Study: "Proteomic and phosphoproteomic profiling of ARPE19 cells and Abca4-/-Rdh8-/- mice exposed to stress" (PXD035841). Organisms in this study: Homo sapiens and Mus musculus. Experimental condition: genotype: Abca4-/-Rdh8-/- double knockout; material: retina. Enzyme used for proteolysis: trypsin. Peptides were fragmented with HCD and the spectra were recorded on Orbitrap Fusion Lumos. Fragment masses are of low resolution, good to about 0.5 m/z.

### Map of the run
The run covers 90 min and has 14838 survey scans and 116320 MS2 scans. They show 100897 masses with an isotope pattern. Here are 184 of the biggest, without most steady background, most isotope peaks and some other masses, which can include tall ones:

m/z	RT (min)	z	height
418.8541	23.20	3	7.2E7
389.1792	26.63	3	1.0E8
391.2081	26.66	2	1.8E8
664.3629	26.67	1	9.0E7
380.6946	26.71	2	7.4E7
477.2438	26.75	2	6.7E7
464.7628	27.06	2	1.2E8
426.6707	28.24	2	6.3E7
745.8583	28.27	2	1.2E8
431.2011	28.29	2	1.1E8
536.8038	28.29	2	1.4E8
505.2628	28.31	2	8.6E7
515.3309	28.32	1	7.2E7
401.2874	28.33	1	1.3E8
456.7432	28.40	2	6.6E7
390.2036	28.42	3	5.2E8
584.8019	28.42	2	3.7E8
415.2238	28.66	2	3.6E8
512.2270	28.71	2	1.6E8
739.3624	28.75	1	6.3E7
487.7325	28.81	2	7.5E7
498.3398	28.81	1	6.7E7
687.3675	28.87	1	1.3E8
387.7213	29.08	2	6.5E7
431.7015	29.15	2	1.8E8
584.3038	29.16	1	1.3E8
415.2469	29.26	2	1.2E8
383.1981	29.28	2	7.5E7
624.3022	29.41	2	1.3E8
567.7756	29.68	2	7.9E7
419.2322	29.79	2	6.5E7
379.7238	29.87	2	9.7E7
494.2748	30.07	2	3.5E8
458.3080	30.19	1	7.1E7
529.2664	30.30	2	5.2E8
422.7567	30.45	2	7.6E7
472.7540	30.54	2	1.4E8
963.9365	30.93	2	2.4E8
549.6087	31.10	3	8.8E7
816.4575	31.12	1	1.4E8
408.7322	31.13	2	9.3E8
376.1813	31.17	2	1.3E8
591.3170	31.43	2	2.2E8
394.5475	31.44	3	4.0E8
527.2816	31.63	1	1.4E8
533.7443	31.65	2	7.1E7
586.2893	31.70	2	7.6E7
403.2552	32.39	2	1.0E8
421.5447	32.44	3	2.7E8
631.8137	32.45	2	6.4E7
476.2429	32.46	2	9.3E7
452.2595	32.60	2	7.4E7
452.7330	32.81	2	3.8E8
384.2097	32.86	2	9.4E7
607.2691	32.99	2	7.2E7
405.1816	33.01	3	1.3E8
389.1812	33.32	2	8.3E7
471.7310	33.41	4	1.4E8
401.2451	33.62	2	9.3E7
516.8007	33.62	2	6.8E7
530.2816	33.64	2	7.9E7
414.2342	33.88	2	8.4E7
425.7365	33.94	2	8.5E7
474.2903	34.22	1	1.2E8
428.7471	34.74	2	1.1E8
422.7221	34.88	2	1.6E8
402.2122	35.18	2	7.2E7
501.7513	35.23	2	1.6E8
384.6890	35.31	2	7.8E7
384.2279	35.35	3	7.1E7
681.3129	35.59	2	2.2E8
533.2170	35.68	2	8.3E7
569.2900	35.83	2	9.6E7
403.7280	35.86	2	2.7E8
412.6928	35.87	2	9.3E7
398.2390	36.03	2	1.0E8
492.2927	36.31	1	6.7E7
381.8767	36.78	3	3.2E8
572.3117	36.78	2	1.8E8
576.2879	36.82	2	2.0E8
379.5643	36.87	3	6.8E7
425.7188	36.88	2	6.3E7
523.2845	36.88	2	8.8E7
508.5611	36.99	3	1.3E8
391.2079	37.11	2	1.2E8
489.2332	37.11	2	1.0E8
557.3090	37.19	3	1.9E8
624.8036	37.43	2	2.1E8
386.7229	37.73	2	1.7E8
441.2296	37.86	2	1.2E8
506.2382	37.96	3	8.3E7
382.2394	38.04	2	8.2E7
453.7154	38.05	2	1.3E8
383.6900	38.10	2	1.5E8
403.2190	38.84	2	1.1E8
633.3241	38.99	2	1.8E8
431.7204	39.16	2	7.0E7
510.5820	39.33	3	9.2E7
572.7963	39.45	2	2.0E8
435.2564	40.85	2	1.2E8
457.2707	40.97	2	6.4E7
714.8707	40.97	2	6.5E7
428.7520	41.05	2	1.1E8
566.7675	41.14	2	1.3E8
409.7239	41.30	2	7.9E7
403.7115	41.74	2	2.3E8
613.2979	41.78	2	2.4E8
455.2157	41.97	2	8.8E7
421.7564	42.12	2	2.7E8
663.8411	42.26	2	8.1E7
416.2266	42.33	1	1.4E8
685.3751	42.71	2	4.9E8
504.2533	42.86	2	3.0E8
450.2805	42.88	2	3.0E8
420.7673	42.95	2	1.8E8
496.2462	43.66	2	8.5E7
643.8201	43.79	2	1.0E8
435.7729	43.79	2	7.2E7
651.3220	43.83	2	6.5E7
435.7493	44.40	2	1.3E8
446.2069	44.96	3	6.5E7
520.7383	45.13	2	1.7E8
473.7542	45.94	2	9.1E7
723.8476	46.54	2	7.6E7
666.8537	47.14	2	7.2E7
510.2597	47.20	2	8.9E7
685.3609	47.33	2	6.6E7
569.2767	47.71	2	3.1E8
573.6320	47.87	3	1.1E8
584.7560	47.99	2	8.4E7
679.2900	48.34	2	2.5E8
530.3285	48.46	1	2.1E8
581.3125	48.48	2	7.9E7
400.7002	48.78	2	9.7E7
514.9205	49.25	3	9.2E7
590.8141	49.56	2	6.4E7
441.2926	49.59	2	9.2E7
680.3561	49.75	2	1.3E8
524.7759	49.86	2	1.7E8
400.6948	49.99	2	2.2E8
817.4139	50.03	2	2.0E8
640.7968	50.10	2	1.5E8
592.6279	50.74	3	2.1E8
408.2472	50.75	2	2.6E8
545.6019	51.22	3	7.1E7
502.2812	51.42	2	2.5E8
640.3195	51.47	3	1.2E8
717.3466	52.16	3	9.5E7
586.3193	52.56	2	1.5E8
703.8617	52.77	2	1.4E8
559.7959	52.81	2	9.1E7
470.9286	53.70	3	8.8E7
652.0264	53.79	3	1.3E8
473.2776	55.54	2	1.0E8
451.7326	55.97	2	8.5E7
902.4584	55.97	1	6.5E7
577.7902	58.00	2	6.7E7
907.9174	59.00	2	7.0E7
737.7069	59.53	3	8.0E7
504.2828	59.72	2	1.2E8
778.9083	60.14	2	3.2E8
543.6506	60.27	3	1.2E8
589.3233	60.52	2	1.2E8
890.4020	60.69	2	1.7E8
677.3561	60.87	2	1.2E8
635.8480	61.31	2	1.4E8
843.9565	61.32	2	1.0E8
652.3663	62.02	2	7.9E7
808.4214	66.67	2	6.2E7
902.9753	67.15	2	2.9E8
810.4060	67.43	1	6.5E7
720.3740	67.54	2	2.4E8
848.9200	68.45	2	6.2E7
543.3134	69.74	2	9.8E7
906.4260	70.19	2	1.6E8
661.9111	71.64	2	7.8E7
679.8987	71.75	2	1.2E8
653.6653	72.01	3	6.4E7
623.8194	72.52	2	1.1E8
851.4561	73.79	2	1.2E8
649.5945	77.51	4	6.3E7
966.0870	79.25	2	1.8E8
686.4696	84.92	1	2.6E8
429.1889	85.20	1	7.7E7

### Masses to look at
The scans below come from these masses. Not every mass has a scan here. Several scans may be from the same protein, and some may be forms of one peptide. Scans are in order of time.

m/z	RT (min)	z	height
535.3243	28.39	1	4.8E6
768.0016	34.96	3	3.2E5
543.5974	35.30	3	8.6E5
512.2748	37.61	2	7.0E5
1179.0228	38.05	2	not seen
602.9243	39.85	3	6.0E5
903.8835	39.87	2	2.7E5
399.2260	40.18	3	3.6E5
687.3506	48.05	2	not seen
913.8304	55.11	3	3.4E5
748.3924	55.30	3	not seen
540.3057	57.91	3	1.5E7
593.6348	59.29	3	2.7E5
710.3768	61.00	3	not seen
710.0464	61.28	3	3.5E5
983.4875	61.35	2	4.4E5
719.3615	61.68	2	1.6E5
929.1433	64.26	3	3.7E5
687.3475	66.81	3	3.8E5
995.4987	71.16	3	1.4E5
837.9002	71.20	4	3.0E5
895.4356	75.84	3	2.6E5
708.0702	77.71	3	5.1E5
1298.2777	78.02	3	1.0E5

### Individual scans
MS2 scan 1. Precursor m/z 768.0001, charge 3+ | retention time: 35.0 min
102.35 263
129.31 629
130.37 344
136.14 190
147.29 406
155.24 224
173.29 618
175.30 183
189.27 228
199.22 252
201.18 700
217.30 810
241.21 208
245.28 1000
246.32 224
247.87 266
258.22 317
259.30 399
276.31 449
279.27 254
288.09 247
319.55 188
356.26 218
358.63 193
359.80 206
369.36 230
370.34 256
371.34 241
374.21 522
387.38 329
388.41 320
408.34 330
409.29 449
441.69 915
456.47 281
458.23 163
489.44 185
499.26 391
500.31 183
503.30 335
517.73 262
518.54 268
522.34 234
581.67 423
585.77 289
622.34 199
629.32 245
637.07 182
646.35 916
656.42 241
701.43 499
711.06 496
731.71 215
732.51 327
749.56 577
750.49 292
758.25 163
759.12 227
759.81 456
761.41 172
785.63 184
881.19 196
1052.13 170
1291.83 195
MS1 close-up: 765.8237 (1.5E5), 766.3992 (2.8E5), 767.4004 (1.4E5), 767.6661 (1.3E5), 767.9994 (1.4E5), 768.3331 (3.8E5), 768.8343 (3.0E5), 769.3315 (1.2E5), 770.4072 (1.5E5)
Ions assigned:
y1 175.30
y4 456.47
y6 656.42
y14++ 749.56
y18+++ 629.32
b2 201.18
b3 288.09
b14++ 711.06
b15++ 759.12
a2 173.29
Call: AESESDGQAEETADPQSLHSGR selected as M+1 (prob. 80%) / AESESDGQAEETADPQ(deam)SLHSGR (prob. 10%)
A deamidated peptide is hard to tell from a heavier isotope of the unmodified one.

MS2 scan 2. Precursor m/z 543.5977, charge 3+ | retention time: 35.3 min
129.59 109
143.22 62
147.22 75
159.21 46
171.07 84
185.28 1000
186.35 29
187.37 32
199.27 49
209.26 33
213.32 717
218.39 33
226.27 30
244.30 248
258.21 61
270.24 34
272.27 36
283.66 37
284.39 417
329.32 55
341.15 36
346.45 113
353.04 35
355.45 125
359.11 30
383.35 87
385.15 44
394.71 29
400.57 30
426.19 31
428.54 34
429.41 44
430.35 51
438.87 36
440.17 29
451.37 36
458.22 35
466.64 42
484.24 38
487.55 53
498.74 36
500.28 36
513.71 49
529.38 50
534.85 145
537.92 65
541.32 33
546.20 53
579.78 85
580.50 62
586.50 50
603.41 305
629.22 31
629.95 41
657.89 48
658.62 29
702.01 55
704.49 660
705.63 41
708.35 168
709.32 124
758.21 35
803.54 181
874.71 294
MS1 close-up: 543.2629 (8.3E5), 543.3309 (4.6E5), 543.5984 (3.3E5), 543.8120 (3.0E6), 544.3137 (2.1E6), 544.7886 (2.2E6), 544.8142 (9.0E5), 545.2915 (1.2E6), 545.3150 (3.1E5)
Ions assigned:
y1 147.22
y2 244.30
y7 874.71
y8++ 487.55
y10++ 580.50
b2 159.21
b3 272.27
b6 541.32
b4-H2O or y3-NH3 355.45
Call: SALTPADVPM(ox)EEQPK (prob. 90%) / VLTGVAGEDAEC(cam)HAAK selected as M+1 (prob. 5%)
The evidence is split between these peptides.

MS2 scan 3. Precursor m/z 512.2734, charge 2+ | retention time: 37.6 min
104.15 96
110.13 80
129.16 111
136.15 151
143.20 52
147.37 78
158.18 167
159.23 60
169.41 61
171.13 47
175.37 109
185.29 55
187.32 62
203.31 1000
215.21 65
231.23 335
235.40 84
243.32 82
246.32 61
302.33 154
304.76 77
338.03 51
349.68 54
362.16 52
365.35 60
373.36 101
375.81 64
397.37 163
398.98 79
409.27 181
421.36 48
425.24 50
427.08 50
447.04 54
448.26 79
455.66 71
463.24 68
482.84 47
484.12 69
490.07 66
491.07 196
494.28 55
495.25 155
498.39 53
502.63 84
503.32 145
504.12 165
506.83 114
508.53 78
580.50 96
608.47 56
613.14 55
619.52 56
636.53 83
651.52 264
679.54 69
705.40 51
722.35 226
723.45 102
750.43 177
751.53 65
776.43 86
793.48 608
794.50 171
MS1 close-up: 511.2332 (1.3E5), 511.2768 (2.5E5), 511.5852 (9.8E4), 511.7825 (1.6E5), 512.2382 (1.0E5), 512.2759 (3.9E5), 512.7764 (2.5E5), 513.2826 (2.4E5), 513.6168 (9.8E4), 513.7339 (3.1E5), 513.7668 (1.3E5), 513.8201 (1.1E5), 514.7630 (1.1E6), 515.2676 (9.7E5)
Ions assigned:
y1 175.37
y2 246.32
y3 409.27
y4 580.50
y5 651.52
y7 793.48
y7++ 397.37
b2 231.23
b3 302.33
b4 373.36
y1-NH3 158.18
a2 203.31
precursor-H2O++ 503.32
immonium Y 136.15
y7 isotope 794.50
Call: MVAAAK(carb)YAR (prob. 85%)

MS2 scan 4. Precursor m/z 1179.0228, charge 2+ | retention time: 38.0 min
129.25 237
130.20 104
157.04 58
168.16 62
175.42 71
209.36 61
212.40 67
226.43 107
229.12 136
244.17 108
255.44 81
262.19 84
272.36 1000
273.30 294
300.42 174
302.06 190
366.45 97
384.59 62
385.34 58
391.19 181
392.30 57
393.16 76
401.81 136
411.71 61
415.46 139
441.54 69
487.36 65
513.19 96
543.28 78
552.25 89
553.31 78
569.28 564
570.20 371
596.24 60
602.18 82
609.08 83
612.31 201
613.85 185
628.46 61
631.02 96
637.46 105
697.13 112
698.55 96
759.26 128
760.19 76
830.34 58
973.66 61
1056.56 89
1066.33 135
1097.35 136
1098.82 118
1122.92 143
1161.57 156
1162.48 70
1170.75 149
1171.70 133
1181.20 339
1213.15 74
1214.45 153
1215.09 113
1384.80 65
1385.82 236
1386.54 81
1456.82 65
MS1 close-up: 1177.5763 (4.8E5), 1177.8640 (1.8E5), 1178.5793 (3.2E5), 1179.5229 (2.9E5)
Ions assigned:
y2 272.36
y5 569.28
y6 697.13
y10 1097.35
y13 1384.80
y1-H2O 157.04
y5-NH3 552.25
b15-H2O 1386.54
b6 or b13++ 631.02
Call: ADADK(carb)SEAAAGDDGSQQQPAEPR (prob. 35%)

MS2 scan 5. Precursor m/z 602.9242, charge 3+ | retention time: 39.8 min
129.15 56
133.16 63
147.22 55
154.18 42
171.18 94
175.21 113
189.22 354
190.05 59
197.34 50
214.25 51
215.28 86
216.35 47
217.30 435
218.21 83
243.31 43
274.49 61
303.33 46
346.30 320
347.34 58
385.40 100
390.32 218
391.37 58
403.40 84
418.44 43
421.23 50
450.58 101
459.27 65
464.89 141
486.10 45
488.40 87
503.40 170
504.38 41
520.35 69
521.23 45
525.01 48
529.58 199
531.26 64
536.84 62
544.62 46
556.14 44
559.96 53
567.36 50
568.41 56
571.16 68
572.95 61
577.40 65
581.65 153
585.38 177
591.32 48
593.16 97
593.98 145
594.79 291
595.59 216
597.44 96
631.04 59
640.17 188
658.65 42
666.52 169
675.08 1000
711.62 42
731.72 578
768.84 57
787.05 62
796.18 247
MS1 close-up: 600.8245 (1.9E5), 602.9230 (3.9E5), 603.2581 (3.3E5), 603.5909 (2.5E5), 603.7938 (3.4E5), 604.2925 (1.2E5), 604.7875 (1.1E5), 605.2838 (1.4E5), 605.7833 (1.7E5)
Ions assigned:
y1 175.21
y2 303.33
y3 390.32
y4 503.40
y7++ 464.89
y8++ 529.58
y9++ 594.79
y10++ 675.08
y10+++ 450.58
y11++ 731.72
y12++ 796.18
b2 217.30
b3 346.30
b4 459.27
a2 189.22
y3 isotope 391.37
y4 isotope 504.38
Call: SEELC(cam)MEC(cam)QHLSQR (prob. 99%)

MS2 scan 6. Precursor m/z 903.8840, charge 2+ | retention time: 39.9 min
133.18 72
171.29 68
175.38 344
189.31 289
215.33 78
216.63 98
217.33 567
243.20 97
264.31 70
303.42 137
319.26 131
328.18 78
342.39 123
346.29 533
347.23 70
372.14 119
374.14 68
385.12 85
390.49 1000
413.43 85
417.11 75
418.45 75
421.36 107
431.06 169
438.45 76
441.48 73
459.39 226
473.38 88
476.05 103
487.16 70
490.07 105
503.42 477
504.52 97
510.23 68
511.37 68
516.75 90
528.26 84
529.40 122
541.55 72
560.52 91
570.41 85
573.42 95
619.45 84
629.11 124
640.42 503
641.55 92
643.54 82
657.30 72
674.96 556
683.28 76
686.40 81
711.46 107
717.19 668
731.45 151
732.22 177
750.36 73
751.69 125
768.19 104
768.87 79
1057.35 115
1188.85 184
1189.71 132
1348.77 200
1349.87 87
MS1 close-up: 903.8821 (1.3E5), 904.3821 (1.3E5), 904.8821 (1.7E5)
The same neutral mass as scan 5, in a different charge state and at about the same time. Shared peaks include scan 5's b4, y1, y2, y3, y4, y8++, y10++ and y11++.
Ions assigned:
y1 175.38
y2 303.42
y3 390.49
y4 503.42
y5 640.42
y8++ 529.40
y9 1188.85
y10 1348.77
y10++ 674.96
y11++ 731.45
b2 217.33
b3 346.29
b4 459.39
b5 619.45
b6 750.36
y6-NH3 751.69
b3-H2O 328.18
b4-H2O 441.48
a2 189.31
y4 isotope 504.52
y5 isotope 641.55
y9 isotope 1189.71
y10 isotope 1349.87
Call: SEELC(cam)MEC(cam)QHLSQR (prob. 99%)

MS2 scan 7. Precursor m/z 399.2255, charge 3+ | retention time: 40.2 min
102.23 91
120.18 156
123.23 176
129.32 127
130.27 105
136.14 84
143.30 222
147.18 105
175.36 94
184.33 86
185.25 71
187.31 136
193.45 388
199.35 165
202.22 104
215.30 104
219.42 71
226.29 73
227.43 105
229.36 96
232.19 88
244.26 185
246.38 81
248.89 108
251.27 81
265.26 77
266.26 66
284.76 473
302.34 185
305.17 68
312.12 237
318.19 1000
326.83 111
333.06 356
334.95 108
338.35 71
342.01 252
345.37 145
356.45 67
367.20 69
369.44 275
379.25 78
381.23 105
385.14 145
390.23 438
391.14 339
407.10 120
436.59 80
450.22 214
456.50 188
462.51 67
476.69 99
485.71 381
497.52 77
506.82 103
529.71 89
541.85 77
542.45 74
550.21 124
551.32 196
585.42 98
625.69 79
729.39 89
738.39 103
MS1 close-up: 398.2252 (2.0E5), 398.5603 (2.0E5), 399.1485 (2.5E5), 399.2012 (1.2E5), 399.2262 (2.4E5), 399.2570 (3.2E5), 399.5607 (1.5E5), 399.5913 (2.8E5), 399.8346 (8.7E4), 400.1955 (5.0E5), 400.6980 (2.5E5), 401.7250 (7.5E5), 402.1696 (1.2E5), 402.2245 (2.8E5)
Ions assigned:
y1 147.18
y6 738.39
y8++ 485.71
y9++ 541.85
Call: LLAC(cam)LQNVHK (prob. 90%)

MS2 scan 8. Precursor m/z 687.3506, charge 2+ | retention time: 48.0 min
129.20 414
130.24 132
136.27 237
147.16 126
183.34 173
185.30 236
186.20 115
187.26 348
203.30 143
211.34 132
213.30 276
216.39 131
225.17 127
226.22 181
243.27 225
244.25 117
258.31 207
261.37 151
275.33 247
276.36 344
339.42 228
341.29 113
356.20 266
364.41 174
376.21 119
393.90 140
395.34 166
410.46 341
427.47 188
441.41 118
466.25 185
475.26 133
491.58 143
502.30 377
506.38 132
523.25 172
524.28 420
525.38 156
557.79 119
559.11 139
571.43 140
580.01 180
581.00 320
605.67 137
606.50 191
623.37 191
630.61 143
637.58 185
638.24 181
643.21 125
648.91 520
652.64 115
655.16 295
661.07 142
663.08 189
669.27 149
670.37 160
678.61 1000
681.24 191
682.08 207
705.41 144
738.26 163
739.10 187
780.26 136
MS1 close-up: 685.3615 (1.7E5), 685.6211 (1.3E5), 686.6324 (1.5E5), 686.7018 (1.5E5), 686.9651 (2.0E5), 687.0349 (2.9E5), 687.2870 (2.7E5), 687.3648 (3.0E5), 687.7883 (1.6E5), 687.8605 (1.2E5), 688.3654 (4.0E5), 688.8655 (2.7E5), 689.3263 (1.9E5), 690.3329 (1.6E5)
Ions assigned:
y2 276.36
y5 491.58
y6 606.50
y7 705.41
b2 243.27
b3 356.20
b4 427.47
b2-H2O 225.17
b2-NH3 226.22
b3-NH3 339.42
b4-NH3 410.46
precursor-H2O++ 678.61
Call: QNIALEVDASGTR (prob. 90%)

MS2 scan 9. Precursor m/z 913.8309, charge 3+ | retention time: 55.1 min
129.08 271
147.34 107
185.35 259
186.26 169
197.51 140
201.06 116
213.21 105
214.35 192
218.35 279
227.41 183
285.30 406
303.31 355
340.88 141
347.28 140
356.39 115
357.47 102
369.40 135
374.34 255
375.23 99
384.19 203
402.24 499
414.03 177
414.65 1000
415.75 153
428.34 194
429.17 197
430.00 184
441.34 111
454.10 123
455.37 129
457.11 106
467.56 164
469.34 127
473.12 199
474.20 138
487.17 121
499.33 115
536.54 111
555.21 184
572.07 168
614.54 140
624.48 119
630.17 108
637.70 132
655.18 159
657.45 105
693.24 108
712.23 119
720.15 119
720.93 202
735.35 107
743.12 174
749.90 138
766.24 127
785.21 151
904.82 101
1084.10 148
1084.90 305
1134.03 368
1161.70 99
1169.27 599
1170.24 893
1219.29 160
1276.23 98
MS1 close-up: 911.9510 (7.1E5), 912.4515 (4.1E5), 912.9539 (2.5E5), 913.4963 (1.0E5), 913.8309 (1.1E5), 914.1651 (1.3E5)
Ions assigned:
y1 147.34
y2 218.35
y4 414.65
y6 614.54
y10++ 536.54
y22++ 1084.10
y23++ 1134.03
y24++ 1169.27
b3 303.31
b4 402.24
y1-H2O 129.08
y2-NH3 201.06
b3-H2O 285.30
b4-H2O 384.19
y4 isotope 415.75
Call: STNVAVDSGGGLLKPTVASQNQSLPVAK selected as M+1 (prob. 70%) / STNVAVDSGGGLLKPTVASQNQ(deam)SLPVAK (prob. 10%) / STNVAVDSGGGLLKPTVASQN(deam)QSLPVAK (prob. 5%)

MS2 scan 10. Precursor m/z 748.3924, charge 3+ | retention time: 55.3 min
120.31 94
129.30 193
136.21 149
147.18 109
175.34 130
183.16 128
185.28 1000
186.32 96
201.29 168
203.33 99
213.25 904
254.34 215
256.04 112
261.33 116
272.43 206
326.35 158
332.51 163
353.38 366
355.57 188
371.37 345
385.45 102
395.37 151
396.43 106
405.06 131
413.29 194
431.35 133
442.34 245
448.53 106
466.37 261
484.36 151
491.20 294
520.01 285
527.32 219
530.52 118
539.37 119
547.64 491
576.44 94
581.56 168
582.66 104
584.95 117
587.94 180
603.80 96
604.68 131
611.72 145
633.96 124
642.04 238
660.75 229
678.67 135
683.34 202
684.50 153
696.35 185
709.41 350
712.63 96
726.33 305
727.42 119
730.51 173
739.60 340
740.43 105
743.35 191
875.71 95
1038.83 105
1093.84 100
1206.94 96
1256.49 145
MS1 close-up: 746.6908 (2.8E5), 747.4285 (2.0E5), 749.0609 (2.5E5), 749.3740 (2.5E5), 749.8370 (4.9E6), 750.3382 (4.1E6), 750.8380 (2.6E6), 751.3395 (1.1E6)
Ions assigned:
y3 371.37
y11++ 603.80
y13++ 660.75
y14++ 709.41
b2 213.25
b11++ 547.64
b12++ 576.44
b15++ 739.60
y3-H2O 353.38
a2 or b3++ 185.28
immonium F 120.31
Call: IVRRGM(ox)PPGGGGEVVFSC(cam)PVR (prob. 98%)

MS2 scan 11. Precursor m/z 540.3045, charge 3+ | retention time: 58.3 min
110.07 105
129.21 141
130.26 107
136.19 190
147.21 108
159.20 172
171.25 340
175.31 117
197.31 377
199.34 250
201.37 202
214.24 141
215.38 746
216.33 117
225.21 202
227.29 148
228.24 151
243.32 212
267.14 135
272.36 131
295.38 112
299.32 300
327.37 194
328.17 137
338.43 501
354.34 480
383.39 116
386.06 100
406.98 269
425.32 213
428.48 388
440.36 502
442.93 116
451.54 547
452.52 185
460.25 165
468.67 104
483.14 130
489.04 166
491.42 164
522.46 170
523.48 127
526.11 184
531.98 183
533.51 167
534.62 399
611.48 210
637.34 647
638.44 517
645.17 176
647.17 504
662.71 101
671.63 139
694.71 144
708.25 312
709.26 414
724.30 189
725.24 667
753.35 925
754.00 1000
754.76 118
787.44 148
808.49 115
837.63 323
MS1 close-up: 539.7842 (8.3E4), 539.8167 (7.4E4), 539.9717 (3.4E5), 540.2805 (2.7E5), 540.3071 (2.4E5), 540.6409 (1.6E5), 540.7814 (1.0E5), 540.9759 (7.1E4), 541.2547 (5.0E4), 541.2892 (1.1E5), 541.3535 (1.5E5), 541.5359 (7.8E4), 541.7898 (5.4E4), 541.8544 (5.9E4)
Ions assigned:
y1 175.31
y4 428.48
y9++ 483.14
y13++ 647.17
b8 753.35
y2 or y5++ 272.36
b6++ or a3 299.32
precursor-H2O+++ 534.62
Call: QTPGGRGVPLLN(deam)VGPR (prob. 45%)

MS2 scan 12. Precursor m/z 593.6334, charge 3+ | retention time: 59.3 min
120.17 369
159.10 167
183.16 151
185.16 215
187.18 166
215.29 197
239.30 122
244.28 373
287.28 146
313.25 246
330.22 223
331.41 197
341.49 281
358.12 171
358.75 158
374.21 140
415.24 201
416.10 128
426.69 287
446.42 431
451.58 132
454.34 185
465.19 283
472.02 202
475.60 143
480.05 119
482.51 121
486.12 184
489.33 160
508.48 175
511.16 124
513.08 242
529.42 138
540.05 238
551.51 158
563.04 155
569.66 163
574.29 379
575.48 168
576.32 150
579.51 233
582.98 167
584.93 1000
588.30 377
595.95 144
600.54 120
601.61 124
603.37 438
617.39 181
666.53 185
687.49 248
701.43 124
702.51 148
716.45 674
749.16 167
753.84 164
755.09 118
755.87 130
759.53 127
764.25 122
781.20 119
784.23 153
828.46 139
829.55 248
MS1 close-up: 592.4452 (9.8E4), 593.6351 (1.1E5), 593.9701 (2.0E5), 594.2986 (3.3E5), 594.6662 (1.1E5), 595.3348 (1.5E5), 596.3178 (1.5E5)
Ions assigned: none
Call: no reliable match

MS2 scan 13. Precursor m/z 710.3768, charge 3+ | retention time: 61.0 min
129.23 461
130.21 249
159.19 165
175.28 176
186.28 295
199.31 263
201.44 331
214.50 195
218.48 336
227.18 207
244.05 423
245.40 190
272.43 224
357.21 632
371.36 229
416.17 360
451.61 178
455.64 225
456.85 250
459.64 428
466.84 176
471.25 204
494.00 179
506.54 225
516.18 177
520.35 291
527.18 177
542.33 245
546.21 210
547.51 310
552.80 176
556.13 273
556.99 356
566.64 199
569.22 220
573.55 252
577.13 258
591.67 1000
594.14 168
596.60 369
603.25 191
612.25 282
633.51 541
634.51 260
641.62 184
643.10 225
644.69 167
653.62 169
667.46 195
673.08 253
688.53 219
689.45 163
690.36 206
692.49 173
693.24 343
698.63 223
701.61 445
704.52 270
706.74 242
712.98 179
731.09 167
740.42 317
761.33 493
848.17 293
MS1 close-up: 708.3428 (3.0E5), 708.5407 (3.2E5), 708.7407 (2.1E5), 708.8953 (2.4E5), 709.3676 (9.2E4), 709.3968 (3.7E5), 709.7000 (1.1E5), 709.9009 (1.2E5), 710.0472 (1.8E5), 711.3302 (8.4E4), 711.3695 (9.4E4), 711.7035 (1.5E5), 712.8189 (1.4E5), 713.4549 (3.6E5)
Ions assigned:
y2 218.48
y5 459.64
y6 546.21
y7 633.51
y8 761.33
b4++ 201.44
b7 740.42
b10++ 520.35
b11++ 556.13
b12++ 591.67
y1-H2O 129.23
y7 isotope 634.51
Call: KSQGPLEVAEAAVSQSSGLAAK selected as M+1 (prob. 60%) / KSQ(deam)GPLEVAEAAVSQSSGLAAK (prob. 20%)
A deamidated peptide is hard to tell from a heavier isotope of the unmodified one.

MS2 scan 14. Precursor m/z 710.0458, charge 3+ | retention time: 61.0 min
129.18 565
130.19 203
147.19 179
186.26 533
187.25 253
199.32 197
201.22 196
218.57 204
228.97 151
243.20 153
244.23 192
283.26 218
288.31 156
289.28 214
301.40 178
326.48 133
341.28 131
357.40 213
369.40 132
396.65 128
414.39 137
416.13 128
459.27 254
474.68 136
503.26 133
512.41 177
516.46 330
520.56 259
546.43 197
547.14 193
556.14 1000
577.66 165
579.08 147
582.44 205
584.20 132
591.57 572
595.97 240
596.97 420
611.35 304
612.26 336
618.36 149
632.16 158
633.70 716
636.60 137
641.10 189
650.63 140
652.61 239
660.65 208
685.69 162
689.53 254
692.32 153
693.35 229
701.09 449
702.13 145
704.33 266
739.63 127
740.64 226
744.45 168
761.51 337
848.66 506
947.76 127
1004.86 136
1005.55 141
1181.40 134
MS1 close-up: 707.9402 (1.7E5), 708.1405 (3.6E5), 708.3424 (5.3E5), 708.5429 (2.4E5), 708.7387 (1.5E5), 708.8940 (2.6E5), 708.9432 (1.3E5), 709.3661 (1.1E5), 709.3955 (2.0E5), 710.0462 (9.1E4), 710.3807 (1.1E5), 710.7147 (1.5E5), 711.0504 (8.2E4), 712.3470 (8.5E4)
Ions assigned:
y1 147.19
y3 289.28
y5 459.27
y6 546.43
y7 633.70
y8 761.51
y9 848.66
b6 611.35
b7 740.64
b10++ 520.56
b11++ 556.14
b12++ 591.57
b13++ 641.10
y1-H2O 129.18
y8-NH3 744.45
b12-H2O++ 582.44
b13-H2O++ 632.16
b15-H2O++ 739.63
b4++ or y2-NH3 201.22
precursor-H2O+++ 704.33
Call: KSQGPLEVAEAAVSQSSGLAAK (prob. 99%)

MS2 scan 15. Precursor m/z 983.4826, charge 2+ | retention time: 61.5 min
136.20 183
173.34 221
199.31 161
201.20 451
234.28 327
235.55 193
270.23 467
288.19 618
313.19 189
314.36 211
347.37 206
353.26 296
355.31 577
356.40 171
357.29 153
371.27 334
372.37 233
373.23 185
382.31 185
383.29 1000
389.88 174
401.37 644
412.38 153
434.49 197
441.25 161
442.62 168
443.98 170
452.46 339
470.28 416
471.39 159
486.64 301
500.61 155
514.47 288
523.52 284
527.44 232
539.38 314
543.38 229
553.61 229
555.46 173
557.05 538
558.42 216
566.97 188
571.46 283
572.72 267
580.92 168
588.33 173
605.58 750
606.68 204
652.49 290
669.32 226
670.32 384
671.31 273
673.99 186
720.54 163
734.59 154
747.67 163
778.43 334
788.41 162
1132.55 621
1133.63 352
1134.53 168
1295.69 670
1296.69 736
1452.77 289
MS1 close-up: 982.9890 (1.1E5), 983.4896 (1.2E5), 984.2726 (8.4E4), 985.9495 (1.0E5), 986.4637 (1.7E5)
Ions assigned:
y2 234.28
y3 347.37
y7 778.43
y10 1132.55
y10++ 566.97
y11 1295.69
b2 201.20
b3 288.19
b4 401.37
b5 514.47
b6 571.46
b7 670.32
y5-H2O 588.33
b3-H2O 270.23
b4-H2O 383.29
b7-H2O 652.49
a6 543.38
immonium Y 136.20
y10 isotope 1133.63
Call: AESLIGVYPEQGDC(cam)VISK selected as M+1 (prob. 55%) / AESLIGVYPEQ(deam)GDC(cam)VISK (prob. 30%)
A deamidated peptide is hard to tell from a heavier isotope of the unmodified one.

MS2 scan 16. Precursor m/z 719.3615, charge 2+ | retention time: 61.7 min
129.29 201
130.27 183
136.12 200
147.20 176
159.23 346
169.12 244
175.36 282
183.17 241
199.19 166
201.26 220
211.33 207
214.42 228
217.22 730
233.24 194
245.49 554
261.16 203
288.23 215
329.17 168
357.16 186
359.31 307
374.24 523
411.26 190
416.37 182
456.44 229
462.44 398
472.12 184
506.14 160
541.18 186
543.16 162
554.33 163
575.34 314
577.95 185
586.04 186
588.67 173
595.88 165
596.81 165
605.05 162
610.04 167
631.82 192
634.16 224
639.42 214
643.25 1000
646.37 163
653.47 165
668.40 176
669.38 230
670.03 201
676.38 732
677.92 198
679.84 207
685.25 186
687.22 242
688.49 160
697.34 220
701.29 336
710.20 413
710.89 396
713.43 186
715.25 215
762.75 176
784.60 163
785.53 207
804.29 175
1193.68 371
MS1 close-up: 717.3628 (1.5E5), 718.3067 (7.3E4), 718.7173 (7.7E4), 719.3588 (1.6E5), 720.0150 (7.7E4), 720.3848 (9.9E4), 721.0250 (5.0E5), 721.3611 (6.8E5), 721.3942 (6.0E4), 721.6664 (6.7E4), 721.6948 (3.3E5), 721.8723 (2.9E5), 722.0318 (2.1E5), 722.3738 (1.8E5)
Ions assigned:
y1 175.36
y2 288.23
y4 462.44
y5 575.34
y6 676.38
y7 804.29
y10 1193.68
b2 245.49
b3 374.24
b5 634.16
a2 217.22
precursor-H2O++ 710.20
Call: LMEMEQTLSSLR (prob. 99%)

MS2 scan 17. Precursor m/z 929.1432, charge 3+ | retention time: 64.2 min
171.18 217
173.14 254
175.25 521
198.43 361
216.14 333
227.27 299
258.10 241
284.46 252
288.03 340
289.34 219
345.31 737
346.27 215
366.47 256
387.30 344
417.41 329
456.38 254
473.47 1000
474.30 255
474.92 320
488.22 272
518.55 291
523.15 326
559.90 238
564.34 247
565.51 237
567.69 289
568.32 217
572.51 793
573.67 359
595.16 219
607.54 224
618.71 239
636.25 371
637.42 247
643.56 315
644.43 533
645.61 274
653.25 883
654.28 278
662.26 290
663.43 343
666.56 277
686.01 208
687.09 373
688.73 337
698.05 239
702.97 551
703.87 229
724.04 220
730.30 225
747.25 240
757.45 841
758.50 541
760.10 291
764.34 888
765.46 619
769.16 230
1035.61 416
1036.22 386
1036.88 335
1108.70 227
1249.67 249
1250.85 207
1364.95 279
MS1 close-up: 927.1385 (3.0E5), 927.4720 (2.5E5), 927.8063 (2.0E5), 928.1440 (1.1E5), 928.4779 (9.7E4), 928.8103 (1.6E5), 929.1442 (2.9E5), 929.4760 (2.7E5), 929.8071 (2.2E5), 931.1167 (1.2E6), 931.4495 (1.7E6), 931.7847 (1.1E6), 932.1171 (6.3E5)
Ions assigned:
y1 175.25
y2 288.03
y3 345.31
y4 473.47
y5 572.51
y6 643.56
y7 757.45
y9 1035.61
y9++ 518.55
y11 1249.67
b3 258.10
b6 636.25
b7 764.34
b9++ 488.22
b11++ 618.71
b12++ 662.26
y4-NH3 456.38
a2 or y3++ 173.14
y4 isotope 474.30
y5 isotope 573.67
y11 isotope 1250.85
Call: VTGLHQQPLC(cam)TSVNTIYDNAVQGLR selected as M+1 (prob. 75%) / VTGLHQQ(deam)PLC(cam)TSVNTIYDNAVQGLR (prob. 5%)
A deamidated peptide is hard to tell from a heavier isotope of the unmodified one.

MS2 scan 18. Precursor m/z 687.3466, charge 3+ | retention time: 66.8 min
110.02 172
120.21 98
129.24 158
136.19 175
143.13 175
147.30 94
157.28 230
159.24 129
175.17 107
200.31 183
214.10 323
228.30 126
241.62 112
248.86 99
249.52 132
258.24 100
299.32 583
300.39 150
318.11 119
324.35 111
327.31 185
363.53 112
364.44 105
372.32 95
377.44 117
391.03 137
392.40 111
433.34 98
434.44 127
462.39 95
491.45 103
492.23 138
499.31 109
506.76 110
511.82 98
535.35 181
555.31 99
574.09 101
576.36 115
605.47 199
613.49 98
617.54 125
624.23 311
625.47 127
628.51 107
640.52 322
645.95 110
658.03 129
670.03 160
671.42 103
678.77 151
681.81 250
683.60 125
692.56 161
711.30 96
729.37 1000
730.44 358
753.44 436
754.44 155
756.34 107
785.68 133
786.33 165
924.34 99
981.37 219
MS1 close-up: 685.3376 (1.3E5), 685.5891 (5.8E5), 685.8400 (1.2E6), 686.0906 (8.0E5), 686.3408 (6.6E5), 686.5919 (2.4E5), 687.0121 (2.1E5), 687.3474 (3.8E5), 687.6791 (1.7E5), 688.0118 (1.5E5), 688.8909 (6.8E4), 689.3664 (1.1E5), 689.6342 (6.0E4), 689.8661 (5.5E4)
Ions assigned:
y1 175.17
y5 756.34
y9++ 624.23
y11++ 729.37
y12++ 786.33
y16++ 981.37
b3 214.10
b4 327.31
b11++ 617.54
a2 129.24
a4 299.32
b2 or y1-H2O 157.28
y7 or y14++ 924.34
immonium H 110.02
immonium Y 136.19
immonium W 159.24
Call: VGGIYLPLHWPAQ(deam)EC(cam)YR (prob. 50%) / VGGIYLPLHWPAQEC(cam)YR(cit) (prob. 5%)
Same sequence; the site is what is uncertain.

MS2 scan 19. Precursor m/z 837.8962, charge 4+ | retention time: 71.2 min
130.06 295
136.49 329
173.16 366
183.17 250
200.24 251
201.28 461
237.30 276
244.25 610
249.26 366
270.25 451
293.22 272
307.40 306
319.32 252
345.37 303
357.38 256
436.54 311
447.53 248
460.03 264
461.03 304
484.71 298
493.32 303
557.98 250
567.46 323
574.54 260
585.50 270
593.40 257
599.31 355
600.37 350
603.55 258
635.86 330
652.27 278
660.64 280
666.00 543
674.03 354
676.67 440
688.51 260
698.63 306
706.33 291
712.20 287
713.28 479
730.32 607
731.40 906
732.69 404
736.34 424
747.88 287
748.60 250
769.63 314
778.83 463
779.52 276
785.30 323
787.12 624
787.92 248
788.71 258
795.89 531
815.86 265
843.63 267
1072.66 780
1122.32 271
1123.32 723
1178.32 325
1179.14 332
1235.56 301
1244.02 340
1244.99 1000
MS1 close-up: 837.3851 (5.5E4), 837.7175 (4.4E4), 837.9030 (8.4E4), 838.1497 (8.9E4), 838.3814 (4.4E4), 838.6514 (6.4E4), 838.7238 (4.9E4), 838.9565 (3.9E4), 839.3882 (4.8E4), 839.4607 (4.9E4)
Ions assigned:
y2 307.40
y4 599.31
y5 736.34
y10++ 666.00
y12++ 787.12
y17++ 1072.66
y18++ 1123.32
y20++ 1244.99
b2 201.28
b6 585.50
b6++ 293.22
b7 748.60
b11++ 603.55
y1-NH3 130.06
b2-H2O 183.17
a2 173.16
y13++ or b8-H2O 843.63
Call: LSSPVTYIDQTDDN(deam)IIIETLNHEHYEC(cam)K (prob. 50%) / LSSPVTYIDQTDDNIIIETLNHEHYEC(cam)K selected as M+1 (prob. 30%) / LSSPVTYIDQTDDNIIIETLN(deam)HEHYEC(cam)K (prob. 5%) / LSSPVTYIDQ(deam)TDDNIIIETLNHEHYEC(cam)K (prob. 5%)

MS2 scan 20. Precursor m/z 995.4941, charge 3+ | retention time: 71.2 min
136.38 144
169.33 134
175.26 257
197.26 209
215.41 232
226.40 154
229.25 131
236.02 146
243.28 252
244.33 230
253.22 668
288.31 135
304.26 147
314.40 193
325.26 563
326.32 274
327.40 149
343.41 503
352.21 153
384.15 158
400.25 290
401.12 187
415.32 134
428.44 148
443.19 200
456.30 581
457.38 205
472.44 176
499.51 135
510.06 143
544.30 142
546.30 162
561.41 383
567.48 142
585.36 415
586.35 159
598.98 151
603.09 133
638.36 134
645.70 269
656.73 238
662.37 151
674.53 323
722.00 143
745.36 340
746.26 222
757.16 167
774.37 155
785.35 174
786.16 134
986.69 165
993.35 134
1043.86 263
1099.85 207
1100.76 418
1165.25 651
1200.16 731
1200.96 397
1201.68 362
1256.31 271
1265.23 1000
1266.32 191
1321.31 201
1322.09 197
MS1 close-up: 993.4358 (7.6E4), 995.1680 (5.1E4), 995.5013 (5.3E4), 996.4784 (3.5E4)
Ions assigned:
y1 175.26
y2 304.26
y5 561.41
y6 674.53
y7 745.36
y13++ 722.00
y20++ 1100.76
y21++ 1165.25
y23++ 1265.23
b2 215.41
b3 343.41
b4 456.30
b5 585.36
b7 785.35
y3-NH3 400.25
b2-H2O 197.26
b3-H2O 325.26
b5-H2O 567.48
a4 428.44
b23++ or y23-H2O++ 1256.31
b4 isotope 457.38
b5 isotope 586.35
Call: LTQLEAELTAVQ(deam)DENFNANHALSGLER (prob. 40%) / LTQLEAELTAVQDENFNAN(deam)HALSGLER (prob. 15%) / LTQLEAELTAVQDENFN(deam)ANHALSGLER (prob. 15%) / LTQLEAELTAVQDEN(deam)FNANHALSGLER (prob. 15%)
Same sequence; the site is what is uncertain.

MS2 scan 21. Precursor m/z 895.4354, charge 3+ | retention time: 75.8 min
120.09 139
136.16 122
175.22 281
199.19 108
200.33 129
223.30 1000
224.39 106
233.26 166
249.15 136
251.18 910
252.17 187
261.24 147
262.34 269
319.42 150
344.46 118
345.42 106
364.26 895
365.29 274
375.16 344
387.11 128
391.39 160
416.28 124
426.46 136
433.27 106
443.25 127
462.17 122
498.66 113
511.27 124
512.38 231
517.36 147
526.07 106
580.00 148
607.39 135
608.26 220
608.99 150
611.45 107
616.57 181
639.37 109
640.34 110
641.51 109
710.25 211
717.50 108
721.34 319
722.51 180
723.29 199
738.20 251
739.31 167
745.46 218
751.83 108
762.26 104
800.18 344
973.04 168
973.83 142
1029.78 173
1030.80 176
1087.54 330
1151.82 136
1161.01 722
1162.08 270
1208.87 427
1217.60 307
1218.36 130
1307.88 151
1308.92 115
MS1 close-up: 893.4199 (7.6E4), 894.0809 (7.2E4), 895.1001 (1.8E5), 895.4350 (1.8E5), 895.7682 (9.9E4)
Ions assigned:
y1 175.22
y4 416.28
y5 517.36
y6 616.57
y7 745.46
y13++ 723.29
y14++ 751.83
y15++ 800.18
y19++ 1030.80
y20++ 1087.54
y21++ 1161.01
y22++ 1217.60
b2 251.18
b3 364.26
b4 511.27
y22-H2O++ 1208.87
b2-H2O 233.26
b5-H2O 607.39
b6-NH3 721.34
a2 223.30
immonium F 120.09
immonium Y 136.16
b3 isotope 365.29
b6-NH3 isotope 722.51
Call: SYLFNIMDTPGHVN(deam)FSDEVTAGLR (prob. 40%) / SYLFNIMDTPGHVNFSDEVTAGLR selected as M+1 (prob. 15%) / SYLFN(deam)IMDTPGHVNFSDEVTAGLR (prob. 10%)

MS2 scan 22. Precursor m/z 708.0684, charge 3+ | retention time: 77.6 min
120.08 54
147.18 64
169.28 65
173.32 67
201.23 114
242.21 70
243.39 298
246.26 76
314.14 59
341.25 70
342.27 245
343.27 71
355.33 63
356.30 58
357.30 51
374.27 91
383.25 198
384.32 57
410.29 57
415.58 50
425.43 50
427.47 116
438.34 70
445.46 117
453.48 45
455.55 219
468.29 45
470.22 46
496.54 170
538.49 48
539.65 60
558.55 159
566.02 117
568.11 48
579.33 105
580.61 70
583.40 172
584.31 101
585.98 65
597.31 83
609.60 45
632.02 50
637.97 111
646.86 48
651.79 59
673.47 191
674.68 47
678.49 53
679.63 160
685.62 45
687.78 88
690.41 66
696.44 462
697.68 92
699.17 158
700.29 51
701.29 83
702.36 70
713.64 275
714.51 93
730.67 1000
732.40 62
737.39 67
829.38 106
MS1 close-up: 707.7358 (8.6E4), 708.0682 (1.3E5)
Ions assigned:
y10++ 597.31
y12++ 696.44
b2 201.23
b4 427.47
b5 583.40
b6 730.67
b10++ 579.33
a2 173.32
Call: AELLRM(ox)AEARDIPVLRPR (prob. 30%)

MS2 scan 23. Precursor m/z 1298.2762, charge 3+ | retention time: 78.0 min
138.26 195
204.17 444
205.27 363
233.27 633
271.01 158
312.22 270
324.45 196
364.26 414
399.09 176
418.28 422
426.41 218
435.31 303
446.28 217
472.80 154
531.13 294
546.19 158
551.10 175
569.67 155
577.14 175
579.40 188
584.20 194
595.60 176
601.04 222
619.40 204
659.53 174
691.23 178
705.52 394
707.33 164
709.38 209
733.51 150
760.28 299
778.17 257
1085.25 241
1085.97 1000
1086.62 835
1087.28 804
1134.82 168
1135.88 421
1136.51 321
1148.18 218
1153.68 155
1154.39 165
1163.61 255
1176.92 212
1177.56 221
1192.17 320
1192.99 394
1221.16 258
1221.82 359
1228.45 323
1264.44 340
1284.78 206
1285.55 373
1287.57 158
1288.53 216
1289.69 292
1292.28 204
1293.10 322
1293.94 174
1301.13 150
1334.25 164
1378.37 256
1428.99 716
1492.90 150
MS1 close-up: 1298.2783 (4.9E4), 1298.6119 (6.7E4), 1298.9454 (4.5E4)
Ions assigned:
y4 418.28
y5 531.13
y6 659.53
y7 760.28
y19++ 1085.97
y20++ 1135.88
y21++ 1192.17
y23++ 1284.78
y24++ 1334.25
y32+++ 1153.68
b2 233.27
b3 364.26
b4 435.31
b7 709.38
b5-H2O 577.14
b7-H2O 691.23
y11 or y35+++ 1264.44
precursor-H2O+++ 1292.28
Call: TMMAC(cam)GGSIQTSVNALVPDVLGHC(cam)QVFEETQIGGER selected as M+1 (prob. 60%) / TMMAC(cam)GGSIQTSVN(deam)ALVPDVLGHC(cam)QVFEETQIGGER (prob. 15%) / TMMAC(cam)GGSIQTSVNALVPDVLGHC(cam)Q(deam)VFEETQIGGER (prob. 10%)

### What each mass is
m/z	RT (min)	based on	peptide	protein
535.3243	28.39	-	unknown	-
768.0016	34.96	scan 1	AESESDGQAEETADPQSLHSGR selected as M+1 (uncertain)	Eif4g3
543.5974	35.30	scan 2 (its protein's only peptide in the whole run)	SALTPADVPM(ox)EEQPK	Zscan4-ps1 (rests on one peptide)
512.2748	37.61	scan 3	MVAAAK(carb)YAR	Atp5f1c
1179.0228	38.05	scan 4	ADADK(carb)SEAAAGDDGSQQQPAEPR (only a guess)	Myef2, if the peptide is right
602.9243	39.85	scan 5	SEELC(cam)MEC(cam)QHLSQR	Tnfaip3
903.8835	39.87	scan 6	SEELC(cam)MEC(cam)QHLSQR	Tnfaip3
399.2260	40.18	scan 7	LLAC(cam)LQNVHK	Htt
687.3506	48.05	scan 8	QNIALEVDASGTR	Abca8b
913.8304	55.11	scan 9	STNVAVDSGGGLLKPTVASQNQSLPVAK selected as M+1 (modification uncertain)	a variant or close relative of Picalm
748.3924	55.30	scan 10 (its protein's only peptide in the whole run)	IVRRGM(ox)PPGGGGEVVFSC(cam)PVR	RCL1 (rests on one peptide)
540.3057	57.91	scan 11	QTPGGRGVPLLN(deam)VGPR (only a guess)	Eif4g3, if the peptide is right
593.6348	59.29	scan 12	unknown	-
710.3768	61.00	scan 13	KSQGPLEVAEAAVSQSSGLAAK selected as M+1 (uncertain)	Macroh2a2, if the peptide is right
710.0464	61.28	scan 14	KSQGPLEVAEAAVSQSSGLAAK	Macroh2a2
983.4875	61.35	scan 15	AESLIGVYPEQGDC(cam)VISK selected as M+1 (uncertain)	Smc1a
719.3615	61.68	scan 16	LMEMEQTLSSLR	Abca8b
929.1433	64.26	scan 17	VTGLHQQPLC(cam)TSVNTIYDNAVQGLR selected as M+1 (uncertain)	Lrrc59, if the peptide is right
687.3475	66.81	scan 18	VGGIYLPLHWPAQ(deam)EC(cam)YR (uncertain)	Tnfaip3, if the peptide is right
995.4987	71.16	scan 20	LTQLEAELTAVQ(deam)DENFNANHALSGLER (site uncertain)	Lamb2
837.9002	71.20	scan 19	LSSPVTYIDQTDDN(deam)IIIETLNHEHYEC(cam)K (modification uncertain)	Maoa
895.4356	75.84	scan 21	SYLFNIMDTPGHVN(deam)FSDEVTAGLR (only a guess)	Eftud2, if the peptide is right
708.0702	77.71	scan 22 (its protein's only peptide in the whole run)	AELLRM(ox)AEARDIPVLRPR (only a guess)	MRM1, if the peptide is right (rests on one peptide)
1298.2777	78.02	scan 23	TMMAC(cam)GGSIQTSVNALVPDVLGHC(cam)QVFEETQIGGER selected as M+1 (modification uncertain)	Cct7

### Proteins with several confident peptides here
- Scans 8 and 16: 2 peptides of ABC-type organic anion transporter ABCA8B (Abca8b, Q8K440). These scans cover residues 817-828 and 933-945 of its 1620 residues.